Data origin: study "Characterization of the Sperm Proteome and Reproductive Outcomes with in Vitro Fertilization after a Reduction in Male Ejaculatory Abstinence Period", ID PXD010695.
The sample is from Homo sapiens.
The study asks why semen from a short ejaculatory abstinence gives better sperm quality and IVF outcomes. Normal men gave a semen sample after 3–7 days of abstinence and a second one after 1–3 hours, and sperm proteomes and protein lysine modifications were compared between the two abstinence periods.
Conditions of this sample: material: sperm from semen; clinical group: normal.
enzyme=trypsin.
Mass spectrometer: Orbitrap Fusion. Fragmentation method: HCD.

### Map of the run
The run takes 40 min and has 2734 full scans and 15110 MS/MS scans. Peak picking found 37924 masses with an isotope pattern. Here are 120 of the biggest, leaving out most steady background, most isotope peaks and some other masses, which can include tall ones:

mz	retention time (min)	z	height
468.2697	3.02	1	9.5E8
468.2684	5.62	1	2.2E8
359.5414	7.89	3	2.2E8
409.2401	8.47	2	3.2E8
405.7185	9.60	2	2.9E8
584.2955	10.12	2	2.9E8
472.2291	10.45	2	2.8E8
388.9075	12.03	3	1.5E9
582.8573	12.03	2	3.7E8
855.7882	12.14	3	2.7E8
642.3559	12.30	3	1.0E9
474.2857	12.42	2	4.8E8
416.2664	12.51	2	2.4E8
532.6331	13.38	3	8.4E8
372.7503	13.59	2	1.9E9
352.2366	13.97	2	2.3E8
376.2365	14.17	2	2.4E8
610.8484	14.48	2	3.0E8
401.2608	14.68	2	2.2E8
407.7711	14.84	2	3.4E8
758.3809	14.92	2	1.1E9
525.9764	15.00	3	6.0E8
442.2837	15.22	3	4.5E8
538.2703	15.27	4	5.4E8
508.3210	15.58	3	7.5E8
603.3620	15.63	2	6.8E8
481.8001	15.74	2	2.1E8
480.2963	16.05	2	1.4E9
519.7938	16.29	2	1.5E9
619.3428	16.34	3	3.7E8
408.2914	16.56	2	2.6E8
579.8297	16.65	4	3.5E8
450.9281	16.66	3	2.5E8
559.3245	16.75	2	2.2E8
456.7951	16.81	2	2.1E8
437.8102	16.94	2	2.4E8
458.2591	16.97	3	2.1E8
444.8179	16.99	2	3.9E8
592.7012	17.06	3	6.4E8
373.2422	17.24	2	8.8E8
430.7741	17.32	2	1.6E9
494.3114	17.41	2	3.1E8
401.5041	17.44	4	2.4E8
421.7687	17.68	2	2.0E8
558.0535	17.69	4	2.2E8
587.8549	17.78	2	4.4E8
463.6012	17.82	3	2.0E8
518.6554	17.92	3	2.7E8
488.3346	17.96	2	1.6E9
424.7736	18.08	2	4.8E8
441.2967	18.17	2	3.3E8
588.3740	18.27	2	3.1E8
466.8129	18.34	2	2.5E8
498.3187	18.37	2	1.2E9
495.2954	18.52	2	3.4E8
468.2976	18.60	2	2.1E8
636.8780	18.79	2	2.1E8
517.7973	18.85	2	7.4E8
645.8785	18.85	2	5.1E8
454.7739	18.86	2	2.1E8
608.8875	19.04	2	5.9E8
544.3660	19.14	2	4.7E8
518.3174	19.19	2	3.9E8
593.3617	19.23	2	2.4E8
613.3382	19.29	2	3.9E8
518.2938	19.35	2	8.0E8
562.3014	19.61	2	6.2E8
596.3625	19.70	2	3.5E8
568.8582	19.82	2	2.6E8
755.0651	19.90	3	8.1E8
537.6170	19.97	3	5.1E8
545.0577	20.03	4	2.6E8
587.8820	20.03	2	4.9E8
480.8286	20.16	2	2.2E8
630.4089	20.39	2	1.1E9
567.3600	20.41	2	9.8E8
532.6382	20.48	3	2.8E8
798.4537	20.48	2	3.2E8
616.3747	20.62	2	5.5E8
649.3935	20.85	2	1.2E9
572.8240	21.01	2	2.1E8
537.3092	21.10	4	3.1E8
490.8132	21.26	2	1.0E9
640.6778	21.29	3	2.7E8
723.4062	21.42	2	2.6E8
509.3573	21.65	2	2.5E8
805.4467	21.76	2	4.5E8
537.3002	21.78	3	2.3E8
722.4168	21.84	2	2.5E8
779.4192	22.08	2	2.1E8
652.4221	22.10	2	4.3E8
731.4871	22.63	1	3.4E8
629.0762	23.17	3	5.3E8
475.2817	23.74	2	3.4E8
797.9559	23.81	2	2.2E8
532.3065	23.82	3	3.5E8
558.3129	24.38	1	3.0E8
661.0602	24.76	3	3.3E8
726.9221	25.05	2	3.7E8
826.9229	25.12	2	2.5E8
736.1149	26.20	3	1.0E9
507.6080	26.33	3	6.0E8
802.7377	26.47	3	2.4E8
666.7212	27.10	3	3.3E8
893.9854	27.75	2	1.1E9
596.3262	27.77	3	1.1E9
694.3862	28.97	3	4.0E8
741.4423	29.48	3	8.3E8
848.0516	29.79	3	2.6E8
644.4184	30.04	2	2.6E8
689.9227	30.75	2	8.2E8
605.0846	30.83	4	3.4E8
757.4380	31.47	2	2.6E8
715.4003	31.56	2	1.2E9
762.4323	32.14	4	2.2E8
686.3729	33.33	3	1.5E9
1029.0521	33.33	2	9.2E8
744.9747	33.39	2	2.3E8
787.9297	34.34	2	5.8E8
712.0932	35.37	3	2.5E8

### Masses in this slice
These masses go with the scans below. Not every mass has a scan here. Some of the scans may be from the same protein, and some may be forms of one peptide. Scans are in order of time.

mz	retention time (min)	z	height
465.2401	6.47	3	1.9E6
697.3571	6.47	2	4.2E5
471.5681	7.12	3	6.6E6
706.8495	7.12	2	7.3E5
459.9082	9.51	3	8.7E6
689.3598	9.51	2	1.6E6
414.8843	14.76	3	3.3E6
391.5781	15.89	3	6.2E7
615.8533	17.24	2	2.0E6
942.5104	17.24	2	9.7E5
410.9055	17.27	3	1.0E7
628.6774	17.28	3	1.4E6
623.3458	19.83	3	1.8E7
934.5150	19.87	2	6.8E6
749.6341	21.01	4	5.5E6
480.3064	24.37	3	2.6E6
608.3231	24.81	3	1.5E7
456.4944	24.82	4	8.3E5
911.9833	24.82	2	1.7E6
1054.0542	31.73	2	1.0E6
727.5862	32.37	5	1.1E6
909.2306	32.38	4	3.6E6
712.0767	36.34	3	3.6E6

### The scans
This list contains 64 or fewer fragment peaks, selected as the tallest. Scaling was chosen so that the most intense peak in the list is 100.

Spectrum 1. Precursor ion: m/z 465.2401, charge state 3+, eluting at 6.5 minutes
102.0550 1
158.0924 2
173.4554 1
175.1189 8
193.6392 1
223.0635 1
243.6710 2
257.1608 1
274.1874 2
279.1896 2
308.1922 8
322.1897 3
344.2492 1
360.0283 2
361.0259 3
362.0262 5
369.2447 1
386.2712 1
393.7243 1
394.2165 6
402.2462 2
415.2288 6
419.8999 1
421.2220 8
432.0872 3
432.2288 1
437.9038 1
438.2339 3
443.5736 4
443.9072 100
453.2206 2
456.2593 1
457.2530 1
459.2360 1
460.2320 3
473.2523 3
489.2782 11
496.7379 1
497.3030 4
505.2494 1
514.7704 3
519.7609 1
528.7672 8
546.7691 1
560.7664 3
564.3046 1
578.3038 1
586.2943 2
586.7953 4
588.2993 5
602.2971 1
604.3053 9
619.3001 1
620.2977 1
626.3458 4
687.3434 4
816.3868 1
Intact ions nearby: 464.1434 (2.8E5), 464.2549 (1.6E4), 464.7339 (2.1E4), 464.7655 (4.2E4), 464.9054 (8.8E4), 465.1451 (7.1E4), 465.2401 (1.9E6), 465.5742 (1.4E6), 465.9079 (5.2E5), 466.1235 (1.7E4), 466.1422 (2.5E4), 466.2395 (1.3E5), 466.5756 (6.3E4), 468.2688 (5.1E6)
Peptide: (tmt)-RQEM(ox)DSQVR, 0.99
Protein: Huntingtin-interacting protein 1 (HIP1, O00291)
Fragment annotation: 102.0550: immonium E | 158.0924: y1-NH3 | 175.1189: y1 | 193.6392: b1++ | 257.1608: y2-NH3 | 274.1874: y2 | 322.1897: b3++ | 386.2712: b1 | 402.2462: y3 | 443.9072: precursor-CH4SO+++ | 453.2206: b5++ | 459.2360: precursor-H2O+++ | 489.2782: y4 | 496.7379: b6++ | 497.3030: b2-NH3 | 560.7664: b7++ | 586.2943: y5-H2O | 604.3053: y5 | 626.3458: b3-NH3 | 687.3434: y6-CH4SO | 816.3868: y7-CH4SO

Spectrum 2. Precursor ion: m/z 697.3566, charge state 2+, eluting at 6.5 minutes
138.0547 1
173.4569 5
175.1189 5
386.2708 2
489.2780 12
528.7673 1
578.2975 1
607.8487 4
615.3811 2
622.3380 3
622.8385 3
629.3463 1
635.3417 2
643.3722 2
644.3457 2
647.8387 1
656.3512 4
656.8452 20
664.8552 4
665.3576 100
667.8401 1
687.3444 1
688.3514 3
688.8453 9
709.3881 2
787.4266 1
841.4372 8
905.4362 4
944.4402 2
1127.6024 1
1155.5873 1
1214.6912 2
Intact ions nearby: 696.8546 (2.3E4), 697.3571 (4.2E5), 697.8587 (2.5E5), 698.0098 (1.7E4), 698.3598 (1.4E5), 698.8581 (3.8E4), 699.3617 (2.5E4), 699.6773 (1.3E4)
Same neutral mass as scan 1, at another charge and at about the same time. Recurring here: that scan's b1, y1 and y4.
Peptide: (tmt)-RQEM(ox)DSQVR, 0.98
Protein: Huntingtin-interacting protein 1 (HIP1, O00291)
Fragment annotation: 175.1189: y1 | 386.2708: b1 | 489.2780: y4 | 615.3811: a3 | 643.3722: b3 | 665.3576: precursor-CH4SO++ | 687.3444: y6-CH4SO | 688.3514: precursor-H2O++ | 688.8453: precursor-NH3++ | 841.4372: b5-CH4SO | 905.4362: b5 | 944.4402: y8-CH4SO | 1155.5873: b8-CH4SO

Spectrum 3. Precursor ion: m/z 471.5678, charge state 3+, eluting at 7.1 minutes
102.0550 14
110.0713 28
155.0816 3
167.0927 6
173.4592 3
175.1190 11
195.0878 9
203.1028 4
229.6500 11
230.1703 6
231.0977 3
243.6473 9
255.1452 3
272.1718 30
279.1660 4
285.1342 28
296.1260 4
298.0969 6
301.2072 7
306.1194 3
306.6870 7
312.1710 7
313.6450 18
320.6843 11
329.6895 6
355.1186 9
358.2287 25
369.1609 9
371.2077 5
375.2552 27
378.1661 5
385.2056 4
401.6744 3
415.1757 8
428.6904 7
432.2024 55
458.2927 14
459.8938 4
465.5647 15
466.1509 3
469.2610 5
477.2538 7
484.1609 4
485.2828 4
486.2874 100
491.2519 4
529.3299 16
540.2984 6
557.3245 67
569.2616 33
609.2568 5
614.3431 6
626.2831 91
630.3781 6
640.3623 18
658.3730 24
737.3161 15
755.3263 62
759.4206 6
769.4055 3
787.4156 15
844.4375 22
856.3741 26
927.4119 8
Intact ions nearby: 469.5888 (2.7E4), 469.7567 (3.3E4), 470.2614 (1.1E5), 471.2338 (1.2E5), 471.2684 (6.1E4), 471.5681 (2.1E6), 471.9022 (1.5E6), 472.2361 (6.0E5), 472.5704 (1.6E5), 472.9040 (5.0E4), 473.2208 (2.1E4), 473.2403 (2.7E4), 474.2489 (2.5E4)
Peptide: (tmt)-AGQATEGHC(cam)PR, 0.99
Protein: Selenocysteine-specific elongation factor (EEFSEC, P57772)
Fragment annotation: 102.0550: immonium E | 110.0713: immonium H | 167.0927: int(GH-CO) | 175.1190: y1 | 195.0878: int(GH) | 203.1028: int(TE-CO) | 230.1703: intact tag | 231.0977: int(TE) | 255.1452: y2-NH3 | 272.1718: y2 | 285.1342: y4++ | 298.0969: int(HC(cam)) | 301.2072: b1 | 313.6450: y5++ | 355.1186: int(GHC(cam)) | 358.2287: b2 | 369.1609: y6-H2O++ | 378.1661: y6++ | 415.1757: y3-NH3 | 428.6904: y7++ | 432.2024: y3 | 458.2927: a3 | 465.5647: precursor-H2O+++ | 469.2610: b3-NH3 | 484.1609: int(EGHC(cam)) | 486.2874: b3 | 491.2519: b8++ | 529.3299: a4 | 540.2984: b4-NH3 | 557.3245: b4 | 569.2616: y4 | 609.2568: y5-NH3 | 626.2831: y5 | 630.3781: a5 | 640.3623: b5-H2O | 658.3730: b5 | 737.3161: y6-H2O | 755.3263: y6 | 759.4206: a6 | 769.4055: b6-H2O | 787.4156: b6 | 844.4375: b7 | 856.3741: y7 | 927.4119: y8

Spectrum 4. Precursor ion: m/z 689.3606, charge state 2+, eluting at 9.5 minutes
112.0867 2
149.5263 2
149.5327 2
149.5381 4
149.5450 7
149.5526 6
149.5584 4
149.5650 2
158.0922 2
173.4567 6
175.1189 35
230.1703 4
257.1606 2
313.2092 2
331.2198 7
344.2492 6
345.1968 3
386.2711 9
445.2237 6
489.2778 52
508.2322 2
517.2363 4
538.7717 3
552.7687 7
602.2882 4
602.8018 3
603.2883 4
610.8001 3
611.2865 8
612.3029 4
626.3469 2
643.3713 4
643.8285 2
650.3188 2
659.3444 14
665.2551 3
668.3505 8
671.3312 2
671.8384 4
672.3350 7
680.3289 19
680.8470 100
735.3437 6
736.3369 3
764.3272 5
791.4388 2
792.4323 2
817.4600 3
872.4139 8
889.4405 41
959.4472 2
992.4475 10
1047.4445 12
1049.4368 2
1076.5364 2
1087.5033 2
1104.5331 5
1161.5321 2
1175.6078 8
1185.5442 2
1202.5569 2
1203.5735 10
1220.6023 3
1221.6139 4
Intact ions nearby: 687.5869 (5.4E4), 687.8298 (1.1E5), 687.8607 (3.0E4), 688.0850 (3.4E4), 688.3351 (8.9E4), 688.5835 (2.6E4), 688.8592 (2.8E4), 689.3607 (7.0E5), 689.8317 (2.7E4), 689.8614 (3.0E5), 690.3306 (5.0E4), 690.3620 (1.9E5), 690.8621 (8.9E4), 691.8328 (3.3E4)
Compared with scan 1, the neutral mass is about 15.99 Da lighter. Recurring here: that scan's b1, y1 and y4. Moved by the same mass, divided by the ion's charge: that scan's b5++ to 445.2237, b7++ to 552.7687.
Peptide: (tmt)-RQEMDSQVR, 0.98
Protein: Huntingtin-interacting protein 1 (HIP1, O00291)
Fragment annotation: 112.0867: immonium R-NH3 | 158.0922: y1-NH3 | 175.1189: y1 | 230.1703: intact tag | 257.1606: y2-NH3 | 386.2711: b1 | 445.2237: b5++ | 489.2778: y4 | 552.7687: b7++ | 626.3469: b3-NH3 | 643.3713: b3 | 680.8470: precursor-NH3++ | 735.3437: y6 | 872.4139: b5-NH3 | 889.4405: b5 | 959.4472: b6-NH3 | 992.4475: y8 | 1076.5364: a7 | 1087.5033: b7-NH3 | 1104.5331: b7

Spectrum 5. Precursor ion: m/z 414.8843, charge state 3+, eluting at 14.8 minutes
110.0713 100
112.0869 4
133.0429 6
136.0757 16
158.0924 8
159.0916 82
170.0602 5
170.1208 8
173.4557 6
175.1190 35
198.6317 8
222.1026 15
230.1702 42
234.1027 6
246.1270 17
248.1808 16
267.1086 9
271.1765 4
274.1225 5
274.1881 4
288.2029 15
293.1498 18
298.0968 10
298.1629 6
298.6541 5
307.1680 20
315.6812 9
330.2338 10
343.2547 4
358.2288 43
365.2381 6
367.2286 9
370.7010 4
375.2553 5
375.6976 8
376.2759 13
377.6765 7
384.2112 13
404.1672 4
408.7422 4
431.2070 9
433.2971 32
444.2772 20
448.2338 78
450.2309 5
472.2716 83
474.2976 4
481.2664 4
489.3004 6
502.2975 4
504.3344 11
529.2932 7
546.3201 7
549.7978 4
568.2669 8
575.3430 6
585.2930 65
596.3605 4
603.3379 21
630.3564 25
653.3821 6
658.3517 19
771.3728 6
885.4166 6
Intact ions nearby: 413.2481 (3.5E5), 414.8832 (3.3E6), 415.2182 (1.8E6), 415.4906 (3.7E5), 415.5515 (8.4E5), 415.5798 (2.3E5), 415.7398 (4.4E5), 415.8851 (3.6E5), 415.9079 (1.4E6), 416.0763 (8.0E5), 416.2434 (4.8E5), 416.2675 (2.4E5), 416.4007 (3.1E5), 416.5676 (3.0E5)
Peptide: (tmt)-QNWHC(cam)LR, 0.99
Protein: Serine/threonine-protein phosphatase 4 regulatory subunit 1 (PPP4R1, Q8TF05)
Fragment annotation: 110.0713: immonium H | 112.0869: immonium R-NH3 | 133.0429: immonium C(cam) | 158.0924: y1-NH3 | 159.0916: immonium W | 175.1190: y1 | 230.1702: intact tag | 246.1270: int(C(cam)L-CO) | 271.1765: y2-NH3 | 274.1225: int(C(cam)L) | 288.2029: y2 | 293.1498: y4++ | 298.0968: int(HC(cam)) | 330.2338: a1 | 358.2288: b1 | 377.6765: y5-NH3++ | 431.2070: y3-NH3 | 444.2772: a2 | 448.2338: y3 | 472.2716: b2 | 568.2669: y4-NH3 | 585.2930: y4 | 630.3564: a3 | 658.3517: b3 | 771.3728: y5 | 885.4166: y6

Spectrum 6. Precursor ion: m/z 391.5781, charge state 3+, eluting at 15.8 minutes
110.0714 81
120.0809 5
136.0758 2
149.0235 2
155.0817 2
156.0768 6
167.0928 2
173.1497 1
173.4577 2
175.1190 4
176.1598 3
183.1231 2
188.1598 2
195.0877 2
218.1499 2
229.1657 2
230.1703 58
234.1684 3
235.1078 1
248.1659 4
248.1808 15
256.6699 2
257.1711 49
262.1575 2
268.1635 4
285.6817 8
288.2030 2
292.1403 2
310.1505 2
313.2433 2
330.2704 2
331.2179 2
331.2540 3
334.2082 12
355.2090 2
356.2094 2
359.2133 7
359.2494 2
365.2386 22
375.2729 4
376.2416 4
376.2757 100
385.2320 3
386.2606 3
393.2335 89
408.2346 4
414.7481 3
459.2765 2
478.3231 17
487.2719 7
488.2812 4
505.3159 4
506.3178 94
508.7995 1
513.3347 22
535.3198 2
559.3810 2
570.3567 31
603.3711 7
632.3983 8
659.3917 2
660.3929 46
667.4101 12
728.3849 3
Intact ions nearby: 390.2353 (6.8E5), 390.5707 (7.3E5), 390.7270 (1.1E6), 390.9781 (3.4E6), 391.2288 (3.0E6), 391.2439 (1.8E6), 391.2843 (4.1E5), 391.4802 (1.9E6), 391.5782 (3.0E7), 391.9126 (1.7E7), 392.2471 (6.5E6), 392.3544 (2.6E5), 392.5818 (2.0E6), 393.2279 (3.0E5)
Peptide: unidentified

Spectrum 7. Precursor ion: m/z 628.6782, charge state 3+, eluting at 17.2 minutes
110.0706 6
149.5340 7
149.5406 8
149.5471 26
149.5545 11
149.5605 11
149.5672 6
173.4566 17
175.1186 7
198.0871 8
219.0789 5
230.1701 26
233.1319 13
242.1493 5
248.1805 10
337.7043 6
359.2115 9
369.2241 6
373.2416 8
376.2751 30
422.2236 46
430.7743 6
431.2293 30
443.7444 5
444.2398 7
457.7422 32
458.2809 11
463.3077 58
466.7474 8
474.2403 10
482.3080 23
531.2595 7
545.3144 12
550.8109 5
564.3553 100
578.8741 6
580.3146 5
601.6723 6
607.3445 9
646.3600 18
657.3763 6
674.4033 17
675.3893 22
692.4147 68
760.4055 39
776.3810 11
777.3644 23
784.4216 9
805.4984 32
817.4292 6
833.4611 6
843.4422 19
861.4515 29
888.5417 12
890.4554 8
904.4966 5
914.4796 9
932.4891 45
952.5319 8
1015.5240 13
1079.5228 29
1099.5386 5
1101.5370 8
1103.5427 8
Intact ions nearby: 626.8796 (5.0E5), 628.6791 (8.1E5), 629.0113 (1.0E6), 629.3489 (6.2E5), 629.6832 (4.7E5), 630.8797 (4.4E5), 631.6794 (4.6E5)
Peptide: (tmt)-EVSTNTAM(ox)IQTSK(tmt), 0.99
Protein: Keratin, type I cytoskeletal 13 (KRT13, P13646) (or a close relative), a common contaminant
Fragment annotation: 219.0789: int(AM(ox)) | 230.1701: intact tag | 242.1493: int(IQ) | 337.7043: y4-H2O++ | 359.2115: b1 | 376.2751: y1 | 458.2809: b2 | 463.3077: y2 | 545.3144: b3 | 564.3553: y3 | 607.3445: precursor-CH4SO+++ | 646.3600: b4 | 674.4033: y4-H2O | 675.3893: y4-NH3 | 692.4147: y4 | 760.4055: b5 | 805.4984: y5 | 833.4611: a6 | 843.4422: b6-H2O | 861.4515: b6 | 904.4966: a7 | 914.4796: b7-H2O | 932.4891: b7 | 952.5319: y6 | 1015.5240: b8-CH4SO | 1079.5228: b8

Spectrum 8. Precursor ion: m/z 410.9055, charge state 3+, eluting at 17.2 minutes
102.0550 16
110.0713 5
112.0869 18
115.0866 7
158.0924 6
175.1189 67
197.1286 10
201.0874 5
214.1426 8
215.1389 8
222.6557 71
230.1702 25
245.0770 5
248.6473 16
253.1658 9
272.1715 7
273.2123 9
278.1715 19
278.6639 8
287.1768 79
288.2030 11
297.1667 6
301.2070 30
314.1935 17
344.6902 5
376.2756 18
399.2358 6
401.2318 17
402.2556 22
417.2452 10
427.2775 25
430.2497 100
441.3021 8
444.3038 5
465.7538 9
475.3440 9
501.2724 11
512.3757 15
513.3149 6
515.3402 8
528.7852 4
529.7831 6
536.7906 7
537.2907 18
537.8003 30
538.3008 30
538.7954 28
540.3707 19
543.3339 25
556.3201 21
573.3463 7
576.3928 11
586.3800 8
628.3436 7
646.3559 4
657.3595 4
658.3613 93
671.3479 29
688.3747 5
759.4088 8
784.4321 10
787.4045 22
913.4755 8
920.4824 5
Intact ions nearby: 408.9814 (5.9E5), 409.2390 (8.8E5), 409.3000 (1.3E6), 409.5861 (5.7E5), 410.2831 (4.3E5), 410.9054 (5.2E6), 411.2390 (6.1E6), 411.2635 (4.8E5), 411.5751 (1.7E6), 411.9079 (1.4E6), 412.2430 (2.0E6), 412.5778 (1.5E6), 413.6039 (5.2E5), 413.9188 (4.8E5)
Peptide: (tmt)-AELDELRR, 0.99
Protein: Huntingtin-interacting protein 1 (HIP1, O00291)
Fragment annotation: 102.0550: immonium E | 112.0869: immonium R-NH3 | 158.0924: y1-NH3 | 175.1189: y1 | 214.1426: y3-NH3++ | 222.6557: y3++ | 230.1702: intact tag | 245.0770: int(DE) | 273.2123: a1 | 278.1715: y4-H2O++ | 278.6639: y4-NH3++ | 287.1768: y4++ | 301.2070: b1 | 314.1935: y2-NH3 | 344.6902: y5++ | 399.2358: int(ELR) | 401.2318: y6++ | 402.2556: a2 | 427.2775: y3-NH3 | 430.2497: b2 | 444.3038: y3 | 465.7538: y7++ | 515.3402: a3 | 543.3339: b3 | 556.3201: y4-NH3 | 573.3463: y4 | 658.3613: b4 | 671.3479: y5-NH3 | 688.3747: y5 | 759.4088: a5 | 784.4321: y6-NH3 | 787.4045: b5 | 913.4755: y7-NH3

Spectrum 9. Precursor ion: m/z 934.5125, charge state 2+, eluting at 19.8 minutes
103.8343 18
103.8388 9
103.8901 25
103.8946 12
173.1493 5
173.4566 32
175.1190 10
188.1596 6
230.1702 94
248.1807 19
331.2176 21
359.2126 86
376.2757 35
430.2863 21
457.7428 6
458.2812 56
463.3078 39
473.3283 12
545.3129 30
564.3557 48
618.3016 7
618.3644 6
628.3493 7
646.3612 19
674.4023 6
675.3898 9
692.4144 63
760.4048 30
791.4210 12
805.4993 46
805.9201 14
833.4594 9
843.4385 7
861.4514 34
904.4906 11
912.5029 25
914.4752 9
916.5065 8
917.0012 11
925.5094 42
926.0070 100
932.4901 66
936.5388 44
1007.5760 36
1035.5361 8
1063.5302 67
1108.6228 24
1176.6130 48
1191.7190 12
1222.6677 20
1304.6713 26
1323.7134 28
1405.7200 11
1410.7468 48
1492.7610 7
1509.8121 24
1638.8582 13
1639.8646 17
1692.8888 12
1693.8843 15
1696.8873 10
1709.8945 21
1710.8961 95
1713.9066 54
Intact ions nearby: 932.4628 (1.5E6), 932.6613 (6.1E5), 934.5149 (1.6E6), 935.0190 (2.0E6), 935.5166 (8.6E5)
Compared with scan 7, this peptide measures about 16.00 Da lighter. The peaks in common include scan 7's b5, b6, b7, y1, y2, y3, y4 and y5. Moved by the same mass: scan 7's b8 to 1063.5302, y6 to 936.5388.
Peptide: (tmt)-EVSTNTAMIQTSK(tmt), 0.99
Protein: Keratin, type I cytoskeletal 13 (KRT13, P13646) (or a close relative), a common contaminant
Fragment annotation: 230.1702: intact tag | 331.2176: a1 | 359.2126: b1 | 376.2757: y1 | 430.2863: a2 | 458.2812: b2 | 463.3078: y2 | 545.3129: b3 | 564.3557: y3 | 618.3644: a4 | 628.3493: b4-H2O | 646.3612: b4 | 674.4023: y4-H2O | 675.3898: y4-NH3 | 692.4144: y4 | 760.4048: b5 | 805.4993: y5 | 833.4594: a6 | 843.4385: b6-H2O | 861.4514: b6 | 904.4906: a7 | 914.4752: b7-H2O | 925.5094: precursor-H2O++ | 926.0070: precursor-NH3++ | 932.4901: b7 | 936.5388: y6 | 1007.5760: y7 | 1035.5361: a8 | 1063.5302: b8 | 1108.6228: y8 | 1176.6130: b9 | 1222.6677: y9 | 1304.6713: b10 | 1323.7134: y10 | 1405.7200: b11 | 1410.7468: y11 | 1492.7610: b12 | 1509.8121: y12

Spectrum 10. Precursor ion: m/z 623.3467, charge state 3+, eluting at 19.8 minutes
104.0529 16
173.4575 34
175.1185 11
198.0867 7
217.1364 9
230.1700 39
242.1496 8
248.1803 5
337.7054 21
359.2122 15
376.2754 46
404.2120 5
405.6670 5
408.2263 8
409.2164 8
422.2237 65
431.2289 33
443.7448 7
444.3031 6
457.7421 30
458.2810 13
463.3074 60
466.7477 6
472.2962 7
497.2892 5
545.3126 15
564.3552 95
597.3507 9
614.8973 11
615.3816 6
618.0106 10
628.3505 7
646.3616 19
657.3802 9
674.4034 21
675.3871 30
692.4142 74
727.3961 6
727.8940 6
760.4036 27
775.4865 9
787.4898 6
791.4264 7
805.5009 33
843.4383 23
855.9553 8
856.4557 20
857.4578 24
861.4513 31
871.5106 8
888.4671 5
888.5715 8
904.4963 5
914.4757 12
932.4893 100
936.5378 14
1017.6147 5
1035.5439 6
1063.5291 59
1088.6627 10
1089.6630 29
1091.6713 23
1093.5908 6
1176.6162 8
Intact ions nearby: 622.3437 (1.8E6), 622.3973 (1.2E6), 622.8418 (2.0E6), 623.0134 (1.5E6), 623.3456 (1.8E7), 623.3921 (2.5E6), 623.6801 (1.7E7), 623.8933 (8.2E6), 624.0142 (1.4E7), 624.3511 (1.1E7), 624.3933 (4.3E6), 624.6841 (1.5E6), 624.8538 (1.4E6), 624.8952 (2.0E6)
The same neutral mass as scan 9, at another charge and at about the same time. The peaks in common include scan 9's b8, b9, y1, y2, y3, y4, y5 and y6.
Peptide: (tmt)-EVSTNTAMIQTSK(tmt), 0.99
Protein: Keratin, type I cytoskeletal 13 (KRT13, P13646) (or a close relative), a common contaminant
Fragment annotation: 104.0529: immonium M | 230.1700: intact tag | 242.1496: int(IQ) | 337.7054: y4-H2O++ | 359.2122: b1 | 376.2754: y1 | 458.2810: b2 | 463.3074: y2 | 545.3126: b3 | 564.3552: y3 | 628.3505: b4-H2O | 646.3616: b4 | 674.4034: y4-H2O | 675.3871: y4-NH3 | 692.4142: y4 | 760.4036: b5 | 787.4898: y5-H2O | 805.5009: y5 | 843.4383: b6-H2O | 861.4513: b6 | 904.4963: a7 | 914.4757: b7-H2O | 932.4893: b7 | 936.5378: y6 | 1063.5291: b8 | 1176.6162: b9
Likely co-fragmented peptide: (tmt)-ELANTIK(tmt), 2+, precursor 623.89. Ions: 472.2962: b2 | 657.3802: b4 | 775.4865: y5 | 871.5106: b6 | 888.5715: y6

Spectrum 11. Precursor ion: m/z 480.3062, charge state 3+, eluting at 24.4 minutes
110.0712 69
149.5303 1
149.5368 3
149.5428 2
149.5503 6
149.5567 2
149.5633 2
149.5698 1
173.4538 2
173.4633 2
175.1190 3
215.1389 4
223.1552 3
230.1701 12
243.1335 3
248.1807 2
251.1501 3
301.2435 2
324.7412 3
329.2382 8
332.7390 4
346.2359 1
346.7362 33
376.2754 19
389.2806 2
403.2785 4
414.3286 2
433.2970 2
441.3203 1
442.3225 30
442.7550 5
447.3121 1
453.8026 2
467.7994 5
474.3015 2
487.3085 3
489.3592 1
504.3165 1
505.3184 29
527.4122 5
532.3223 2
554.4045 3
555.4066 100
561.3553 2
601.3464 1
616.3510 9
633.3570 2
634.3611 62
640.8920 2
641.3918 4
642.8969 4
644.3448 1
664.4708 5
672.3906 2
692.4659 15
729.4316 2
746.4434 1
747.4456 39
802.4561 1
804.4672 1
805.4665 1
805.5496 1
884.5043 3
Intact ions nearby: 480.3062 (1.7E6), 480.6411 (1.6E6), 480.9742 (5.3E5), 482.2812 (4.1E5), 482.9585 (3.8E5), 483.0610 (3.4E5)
Peptide: (tmt)-VLLHLEEK(tmt), 0.99
Protein: Telomere length regulation protein TEL2 homolog (TELO2, Q9Y4R8)
Fragment annotation: 110.0712: immonium H | 215.1389: int(LE-CO) | 223.1552: int(LH-CO) | 230.1701: intact tag | 243.1335: int(LE) | 251.1501: int(LH) | 301.2435: a1 | 329.2382: b1 | 346.7362: b4++ | 376.2754: y1 | 403.2785: b5++ | 414.3286: a2 | 442.3225: b2 | 442.7550: y5++ | 467.7994: b6++ | 474.3015: precursor-H2O+++ | 487.3085: y2-H2O | 505.3184: y2 | 527.4122: a3 | 532.3223: b7++ | 555.4066: b3 | 616.3510: y3-H2O | 634.3611: y3 | 664.4708: a4 | 692.4659: b4 | 729.4316: y4-H2O | 747.4456: y4 | 805.5496: b5 | 884.5043: y5

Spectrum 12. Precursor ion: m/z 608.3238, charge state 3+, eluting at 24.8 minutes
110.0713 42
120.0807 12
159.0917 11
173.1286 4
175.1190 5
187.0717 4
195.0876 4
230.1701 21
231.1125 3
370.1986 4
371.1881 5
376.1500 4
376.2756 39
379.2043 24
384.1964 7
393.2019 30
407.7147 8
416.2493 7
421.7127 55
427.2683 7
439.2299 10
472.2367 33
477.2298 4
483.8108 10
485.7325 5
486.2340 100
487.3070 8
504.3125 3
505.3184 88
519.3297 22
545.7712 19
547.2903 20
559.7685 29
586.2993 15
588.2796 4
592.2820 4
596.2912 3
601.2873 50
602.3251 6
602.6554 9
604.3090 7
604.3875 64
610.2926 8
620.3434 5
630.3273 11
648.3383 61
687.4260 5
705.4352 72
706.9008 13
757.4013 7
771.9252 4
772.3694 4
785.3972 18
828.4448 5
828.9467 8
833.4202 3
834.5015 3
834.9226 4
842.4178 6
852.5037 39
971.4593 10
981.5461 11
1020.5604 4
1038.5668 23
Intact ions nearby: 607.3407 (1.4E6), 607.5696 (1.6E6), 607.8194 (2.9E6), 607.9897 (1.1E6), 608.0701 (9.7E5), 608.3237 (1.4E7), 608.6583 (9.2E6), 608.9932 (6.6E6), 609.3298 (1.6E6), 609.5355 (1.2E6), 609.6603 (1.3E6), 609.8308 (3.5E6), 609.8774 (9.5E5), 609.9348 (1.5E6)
Peptide: (tmt)-WMTHGEFTVEK(tmt), 0.99
Protein: A-kinase anchor protein 14 (AKAP14, Q86UN6)
Fragment annotation: 110.0713: immonium H | 120.0807: immonium F | 159.0917: immonium W | 187.0717: int(GE) | 195.0876: int(HG) | 230.1701: intact tag | 376.2756: y1 | 384.1964: b4-H2O++ | 393.2019: b4++ | 416.2493: b1 | 421.7127: b5++ | 477.2298: b6-H2O++ | 486.2340: b6++ | 487.3070: y2-H2O | 505.3184: y2 | 547.2903: b2 | 559.7685: b7++ | 601.2873: b8-H2O++ | 602.3251: precursor-H2O+++ | 602.6554: precursor-H2O+++ iso1 | 604.3875: y3 | 610.2926: b8++ | 620.3434: a3 | 630.3273: b3-H2O | 648.3383: b3 | 687.4260: y4-H2O | 705.4352: y4 | 757.4013: a4 | 785.3972: b4 | 842.4178: b5 | 852.5037: y5 | 971.4593: b6 | 981.5461: y6 | 1020.5604: y7-H2O | 1038.5668: y7

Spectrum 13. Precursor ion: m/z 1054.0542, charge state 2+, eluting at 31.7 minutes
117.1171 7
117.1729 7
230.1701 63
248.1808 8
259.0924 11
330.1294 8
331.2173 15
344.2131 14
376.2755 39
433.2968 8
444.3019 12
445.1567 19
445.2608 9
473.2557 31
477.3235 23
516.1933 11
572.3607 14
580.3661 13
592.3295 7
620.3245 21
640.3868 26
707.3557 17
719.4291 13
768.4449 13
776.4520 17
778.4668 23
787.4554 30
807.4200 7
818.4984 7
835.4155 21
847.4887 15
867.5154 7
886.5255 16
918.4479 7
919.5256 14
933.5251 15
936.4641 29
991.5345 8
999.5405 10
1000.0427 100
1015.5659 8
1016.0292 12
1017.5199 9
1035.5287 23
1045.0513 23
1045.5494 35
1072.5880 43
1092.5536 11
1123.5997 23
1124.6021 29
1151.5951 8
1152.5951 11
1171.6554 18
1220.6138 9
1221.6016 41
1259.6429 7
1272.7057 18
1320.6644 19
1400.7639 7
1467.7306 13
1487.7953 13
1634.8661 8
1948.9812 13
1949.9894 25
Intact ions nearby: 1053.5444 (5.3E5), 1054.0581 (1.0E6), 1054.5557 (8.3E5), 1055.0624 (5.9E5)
Peptide: (tmt)-NEFSQTVGEVFYTK(tmt), 0.90
Protein: Choline transporter-like protein 4 (SLC44A4, Q53GD3)
Fragment annotation: 230.1701: intact tag | 344.2131: b1 | 376.2755: y1 | 445.2608: a2 | 473.2557: b2 | 477.3235: y2 | 592.3295: a3 | 620.3245: b3 | 640.3868: y3 | 707.3557: b4 | 787.4554: y4 | 807.4200: a5 | 835.4155: b5 | 886.5255: y5 | 918.4479: b6-H2O | 936.4641: b6 | 1015.5659: y6 | 1017.5199: b7-H2O | 1035.5287: b7 | 1045.0513: precursor-H2O++ | 1045.5494: precursor-NH3++ | 1072.5880: y7 | 1092.5536: b8 | 1171.6554: y8 | 1221.6016: b9 | 1272.7057: y9 | 1320.6644: b10 | 1400.7639: y10 | 1467.7306: b11 | 1487.7953: y11 | 1634.8661: y12

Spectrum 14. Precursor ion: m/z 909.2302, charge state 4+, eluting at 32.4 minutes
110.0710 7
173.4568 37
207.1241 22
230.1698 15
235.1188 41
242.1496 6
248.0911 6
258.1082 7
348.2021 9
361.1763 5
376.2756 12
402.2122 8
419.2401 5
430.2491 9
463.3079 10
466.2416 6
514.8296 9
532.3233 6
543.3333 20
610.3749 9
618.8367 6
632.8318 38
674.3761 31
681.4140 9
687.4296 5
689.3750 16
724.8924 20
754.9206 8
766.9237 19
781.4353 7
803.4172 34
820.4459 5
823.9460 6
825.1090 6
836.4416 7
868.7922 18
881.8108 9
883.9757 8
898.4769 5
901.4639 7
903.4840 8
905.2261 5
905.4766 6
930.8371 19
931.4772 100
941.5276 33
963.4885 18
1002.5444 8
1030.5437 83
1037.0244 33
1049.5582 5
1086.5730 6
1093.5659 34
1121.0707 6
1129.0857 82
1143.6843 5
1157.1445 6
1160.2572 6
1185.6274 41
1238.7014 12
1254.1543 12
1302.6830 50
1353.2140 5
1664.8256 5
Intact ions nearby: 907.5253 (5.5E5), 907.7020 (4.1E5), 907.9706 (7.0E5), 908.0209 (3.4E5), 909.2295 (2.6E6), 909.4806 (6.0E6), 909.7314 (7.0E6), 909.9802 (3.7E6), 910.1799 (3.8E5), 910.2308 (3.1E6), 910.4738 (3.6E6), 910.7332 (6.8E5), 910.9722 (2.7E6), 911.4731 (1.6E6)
Peptide: (tmt)-AELMEQVPHIALFC(cam)QENRPSIPYAFSK(tmt), 0.99
Protein: Serine/threonine-protein phosphatase 4 regulatory subunit 1 (PPP4R1, Q8TF05)
Fragment annotation: 110.0710: immonium H | 207.1241: int(PH-CO) | 230.1698: intact tag | 235.1188: int(PH) | 258.1082: int(EQ) | 348.2021: int(PHI) | 376.2756: y1 | 419.2401: int(PHIA) | 430.2491: b2 | 463.3079: y2 | 532.3233: int(PHIAL) | 543.3333: b3 | 610.3749: y3 | 632.8318: b9++ | 674.3761: b4 | 681.4140: y4 | 689.3750: b10++ | 724.8924: b11++ | 754.9206: y11++ | 781.4353: b12++ | 803.4172: b5 | 836.4416: y19+++ | 868.7922: y20+++ | 903.4840: a6 | 931.4772: b6 | 941.5276: y6 | 963.4885: y14++ | 1002.5444: a7 | 1030.5437: b7 | 1037.0244: y15++ | 1093.5659: y16++ | 1129.0857: y17++ | 1185.6274: y18++ | 1238.7014: y9 | 1254.1543: y19++ | 1302.6830: y20++

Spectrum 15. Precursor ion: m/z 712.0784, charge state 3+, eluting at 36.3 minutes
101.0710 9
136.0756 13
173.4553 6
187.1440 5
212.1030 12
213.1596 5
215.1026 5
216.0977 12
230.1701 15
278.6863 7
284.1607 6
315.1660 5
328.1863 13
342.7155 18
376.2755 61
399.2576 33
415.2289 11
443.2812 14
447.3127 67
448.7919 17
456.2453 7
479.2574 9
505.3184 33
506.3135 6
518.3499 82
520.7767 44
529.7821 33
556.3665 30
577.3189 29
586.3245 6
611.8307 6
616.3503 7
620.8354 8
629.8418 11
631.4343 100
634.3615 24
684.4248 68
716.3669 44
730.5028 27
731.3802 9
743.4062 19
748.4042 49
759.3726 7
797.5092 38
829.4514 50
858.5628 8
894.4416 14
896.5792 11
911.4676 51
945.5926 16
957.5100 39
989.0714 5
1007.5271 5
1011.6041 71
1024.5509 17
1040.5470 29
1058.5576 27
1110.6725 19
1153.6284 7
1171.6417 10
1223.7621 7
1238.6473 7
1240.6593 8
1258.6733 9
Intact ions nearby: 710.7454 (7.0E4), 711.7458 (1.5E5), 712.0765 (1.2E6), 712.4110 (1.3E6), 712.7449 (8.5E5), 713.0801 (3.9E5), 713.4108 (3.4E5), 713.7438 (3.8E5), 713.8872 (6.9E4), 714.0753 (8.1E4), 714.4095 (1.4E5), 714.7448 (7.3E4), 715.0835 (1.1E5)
Peptide: (tmt)-NVIQLVDVLYNEEK(tmt), 0.99
Protein: Serine/threonine-protein kinase STK11 (STK11, Q15831)
Fragment annotation: 101.0710: immonium Q | 136.0756: immonium Y | 230.1701: intact tag | 328.1863: int(LVD) | 376.2755: y1 | 443.2812: b2 | 456.2453: int(QLVD) | 505.3184: y2 | 556.3665: b3 | 616.3503: y3-H2O | 634.3615: y3 | 684.4248: b4 | 731.3802: y4-NH3 | 748.4042: y4 | 797.5092: b5 | 894.4416: y5-NH3 | 896.5792: b6 | 911.4676: y5 | 1007.5271: y6-NH3 | 1011.6041: b7 | 1024.5509: y6 | 1110.6725: b8 | 1223.7621: b9 | 1238.6473: y8

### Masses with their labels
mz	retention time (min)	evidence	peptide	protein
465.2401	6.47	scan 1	(tmt)-RQEM(ox)DSQVR	HIP1
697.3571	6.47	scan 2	(tmt)-RQEM(ox)DSQVR	HIP1
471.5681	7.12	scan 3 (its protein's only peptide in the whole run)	(tmt)-AGQATEGHC(cam)PR	EEFSEC (rests on one peptide)
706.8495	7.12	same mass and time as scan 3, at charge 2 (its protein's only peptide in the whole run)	(tmt)-AGQATEGHC(cam)PR	EEFSEC (rests on one peptide)
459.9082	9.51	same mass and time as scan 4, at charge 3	(tmt)-RQEMDSQVR	HIP1
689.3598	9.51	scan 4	(tmt)-RQEMDSQVR	HIP1
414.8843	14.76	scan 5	(tmt)-QNWHC(cam)LR	PPP4R1
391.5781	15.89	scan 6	unknown	-
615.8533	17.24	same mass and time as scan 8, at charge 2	(tmt)-AELDELRR	HIP1
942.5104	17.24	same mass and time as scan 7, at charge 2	(tmt)-EVSTNTAM(ox)IQTSK(tmt)	KRT13 (or a close relative), a contaminant
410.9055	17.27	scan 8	(tmt)-AELDELRR	HIP1
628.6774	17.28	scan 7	(tmt)-EVSTNTAM(ox)IQTSK(tmt)	KRT13 (or a close relative), a contaminant
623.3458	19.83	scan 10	(tmt)-EVSTNTAMIQTSK(tmt)	KRT13 (or a close relative), a contaminant
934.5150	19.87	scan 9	(tmt)-EVSTNTAMIQTSK(tmt)	KRT13 (or a close relative), a contaminant
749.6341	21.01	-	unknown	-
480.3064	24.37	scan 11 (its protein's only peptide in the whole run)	(tmt)-VLLHLEEK(tmt)	TELO2 (rests on one peptide)
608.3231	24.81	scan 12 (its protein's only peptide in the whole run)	(tmt)-WMTHGEFTVEK(tmt)	AKAP14 (rests on one peptide)
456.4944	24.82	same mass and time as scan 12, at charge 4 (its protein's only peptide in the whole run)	(tmt)-WMTHGEFTVEK(tmt)	AKAP14 (rests on one peptide)
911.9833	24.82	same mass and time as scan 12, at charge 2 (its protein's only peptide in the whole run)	(tmt)-WMTHGEFTVEK(tmt)	AKAP14 (rests on one peptide)
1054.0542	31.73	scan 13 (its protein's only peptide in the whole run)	(tmt)-NEFSQTVGEVFYTK(tmt)	SLC44A4 (rests on one peptide)
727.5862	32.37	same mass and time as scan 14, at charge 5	(tmt)-AELMEQVPHIALFC(cam)QENRPSIPYAFSK(tmt)	PPP4R1
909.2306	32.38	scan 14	(tmt)-AELMEQVPHIALFC(cam)QENRPSIPYAFSK(tmt)	PPP4R1
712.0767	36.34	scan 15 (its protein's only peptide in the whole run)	(tmt)-NVIQLVDVLYNEEK(tmt)	STK11 (rests on one peptide)

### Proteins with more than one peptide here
- Scans 1, 2, 4 and 8: 2 peptides of Huntingtin-interacting protein 1 (HIP1, O00291). These scans cover residues 435-442 and 978-986 of its 1037 residues.
- Scans 5 and 14: 2 peptides of Serine/threonine-protein phosphatase 4 regulatory subunit 1 (PPP4R1, Q8TF05). These scans cover residues 104-130 and 659-665 of its 950 residues.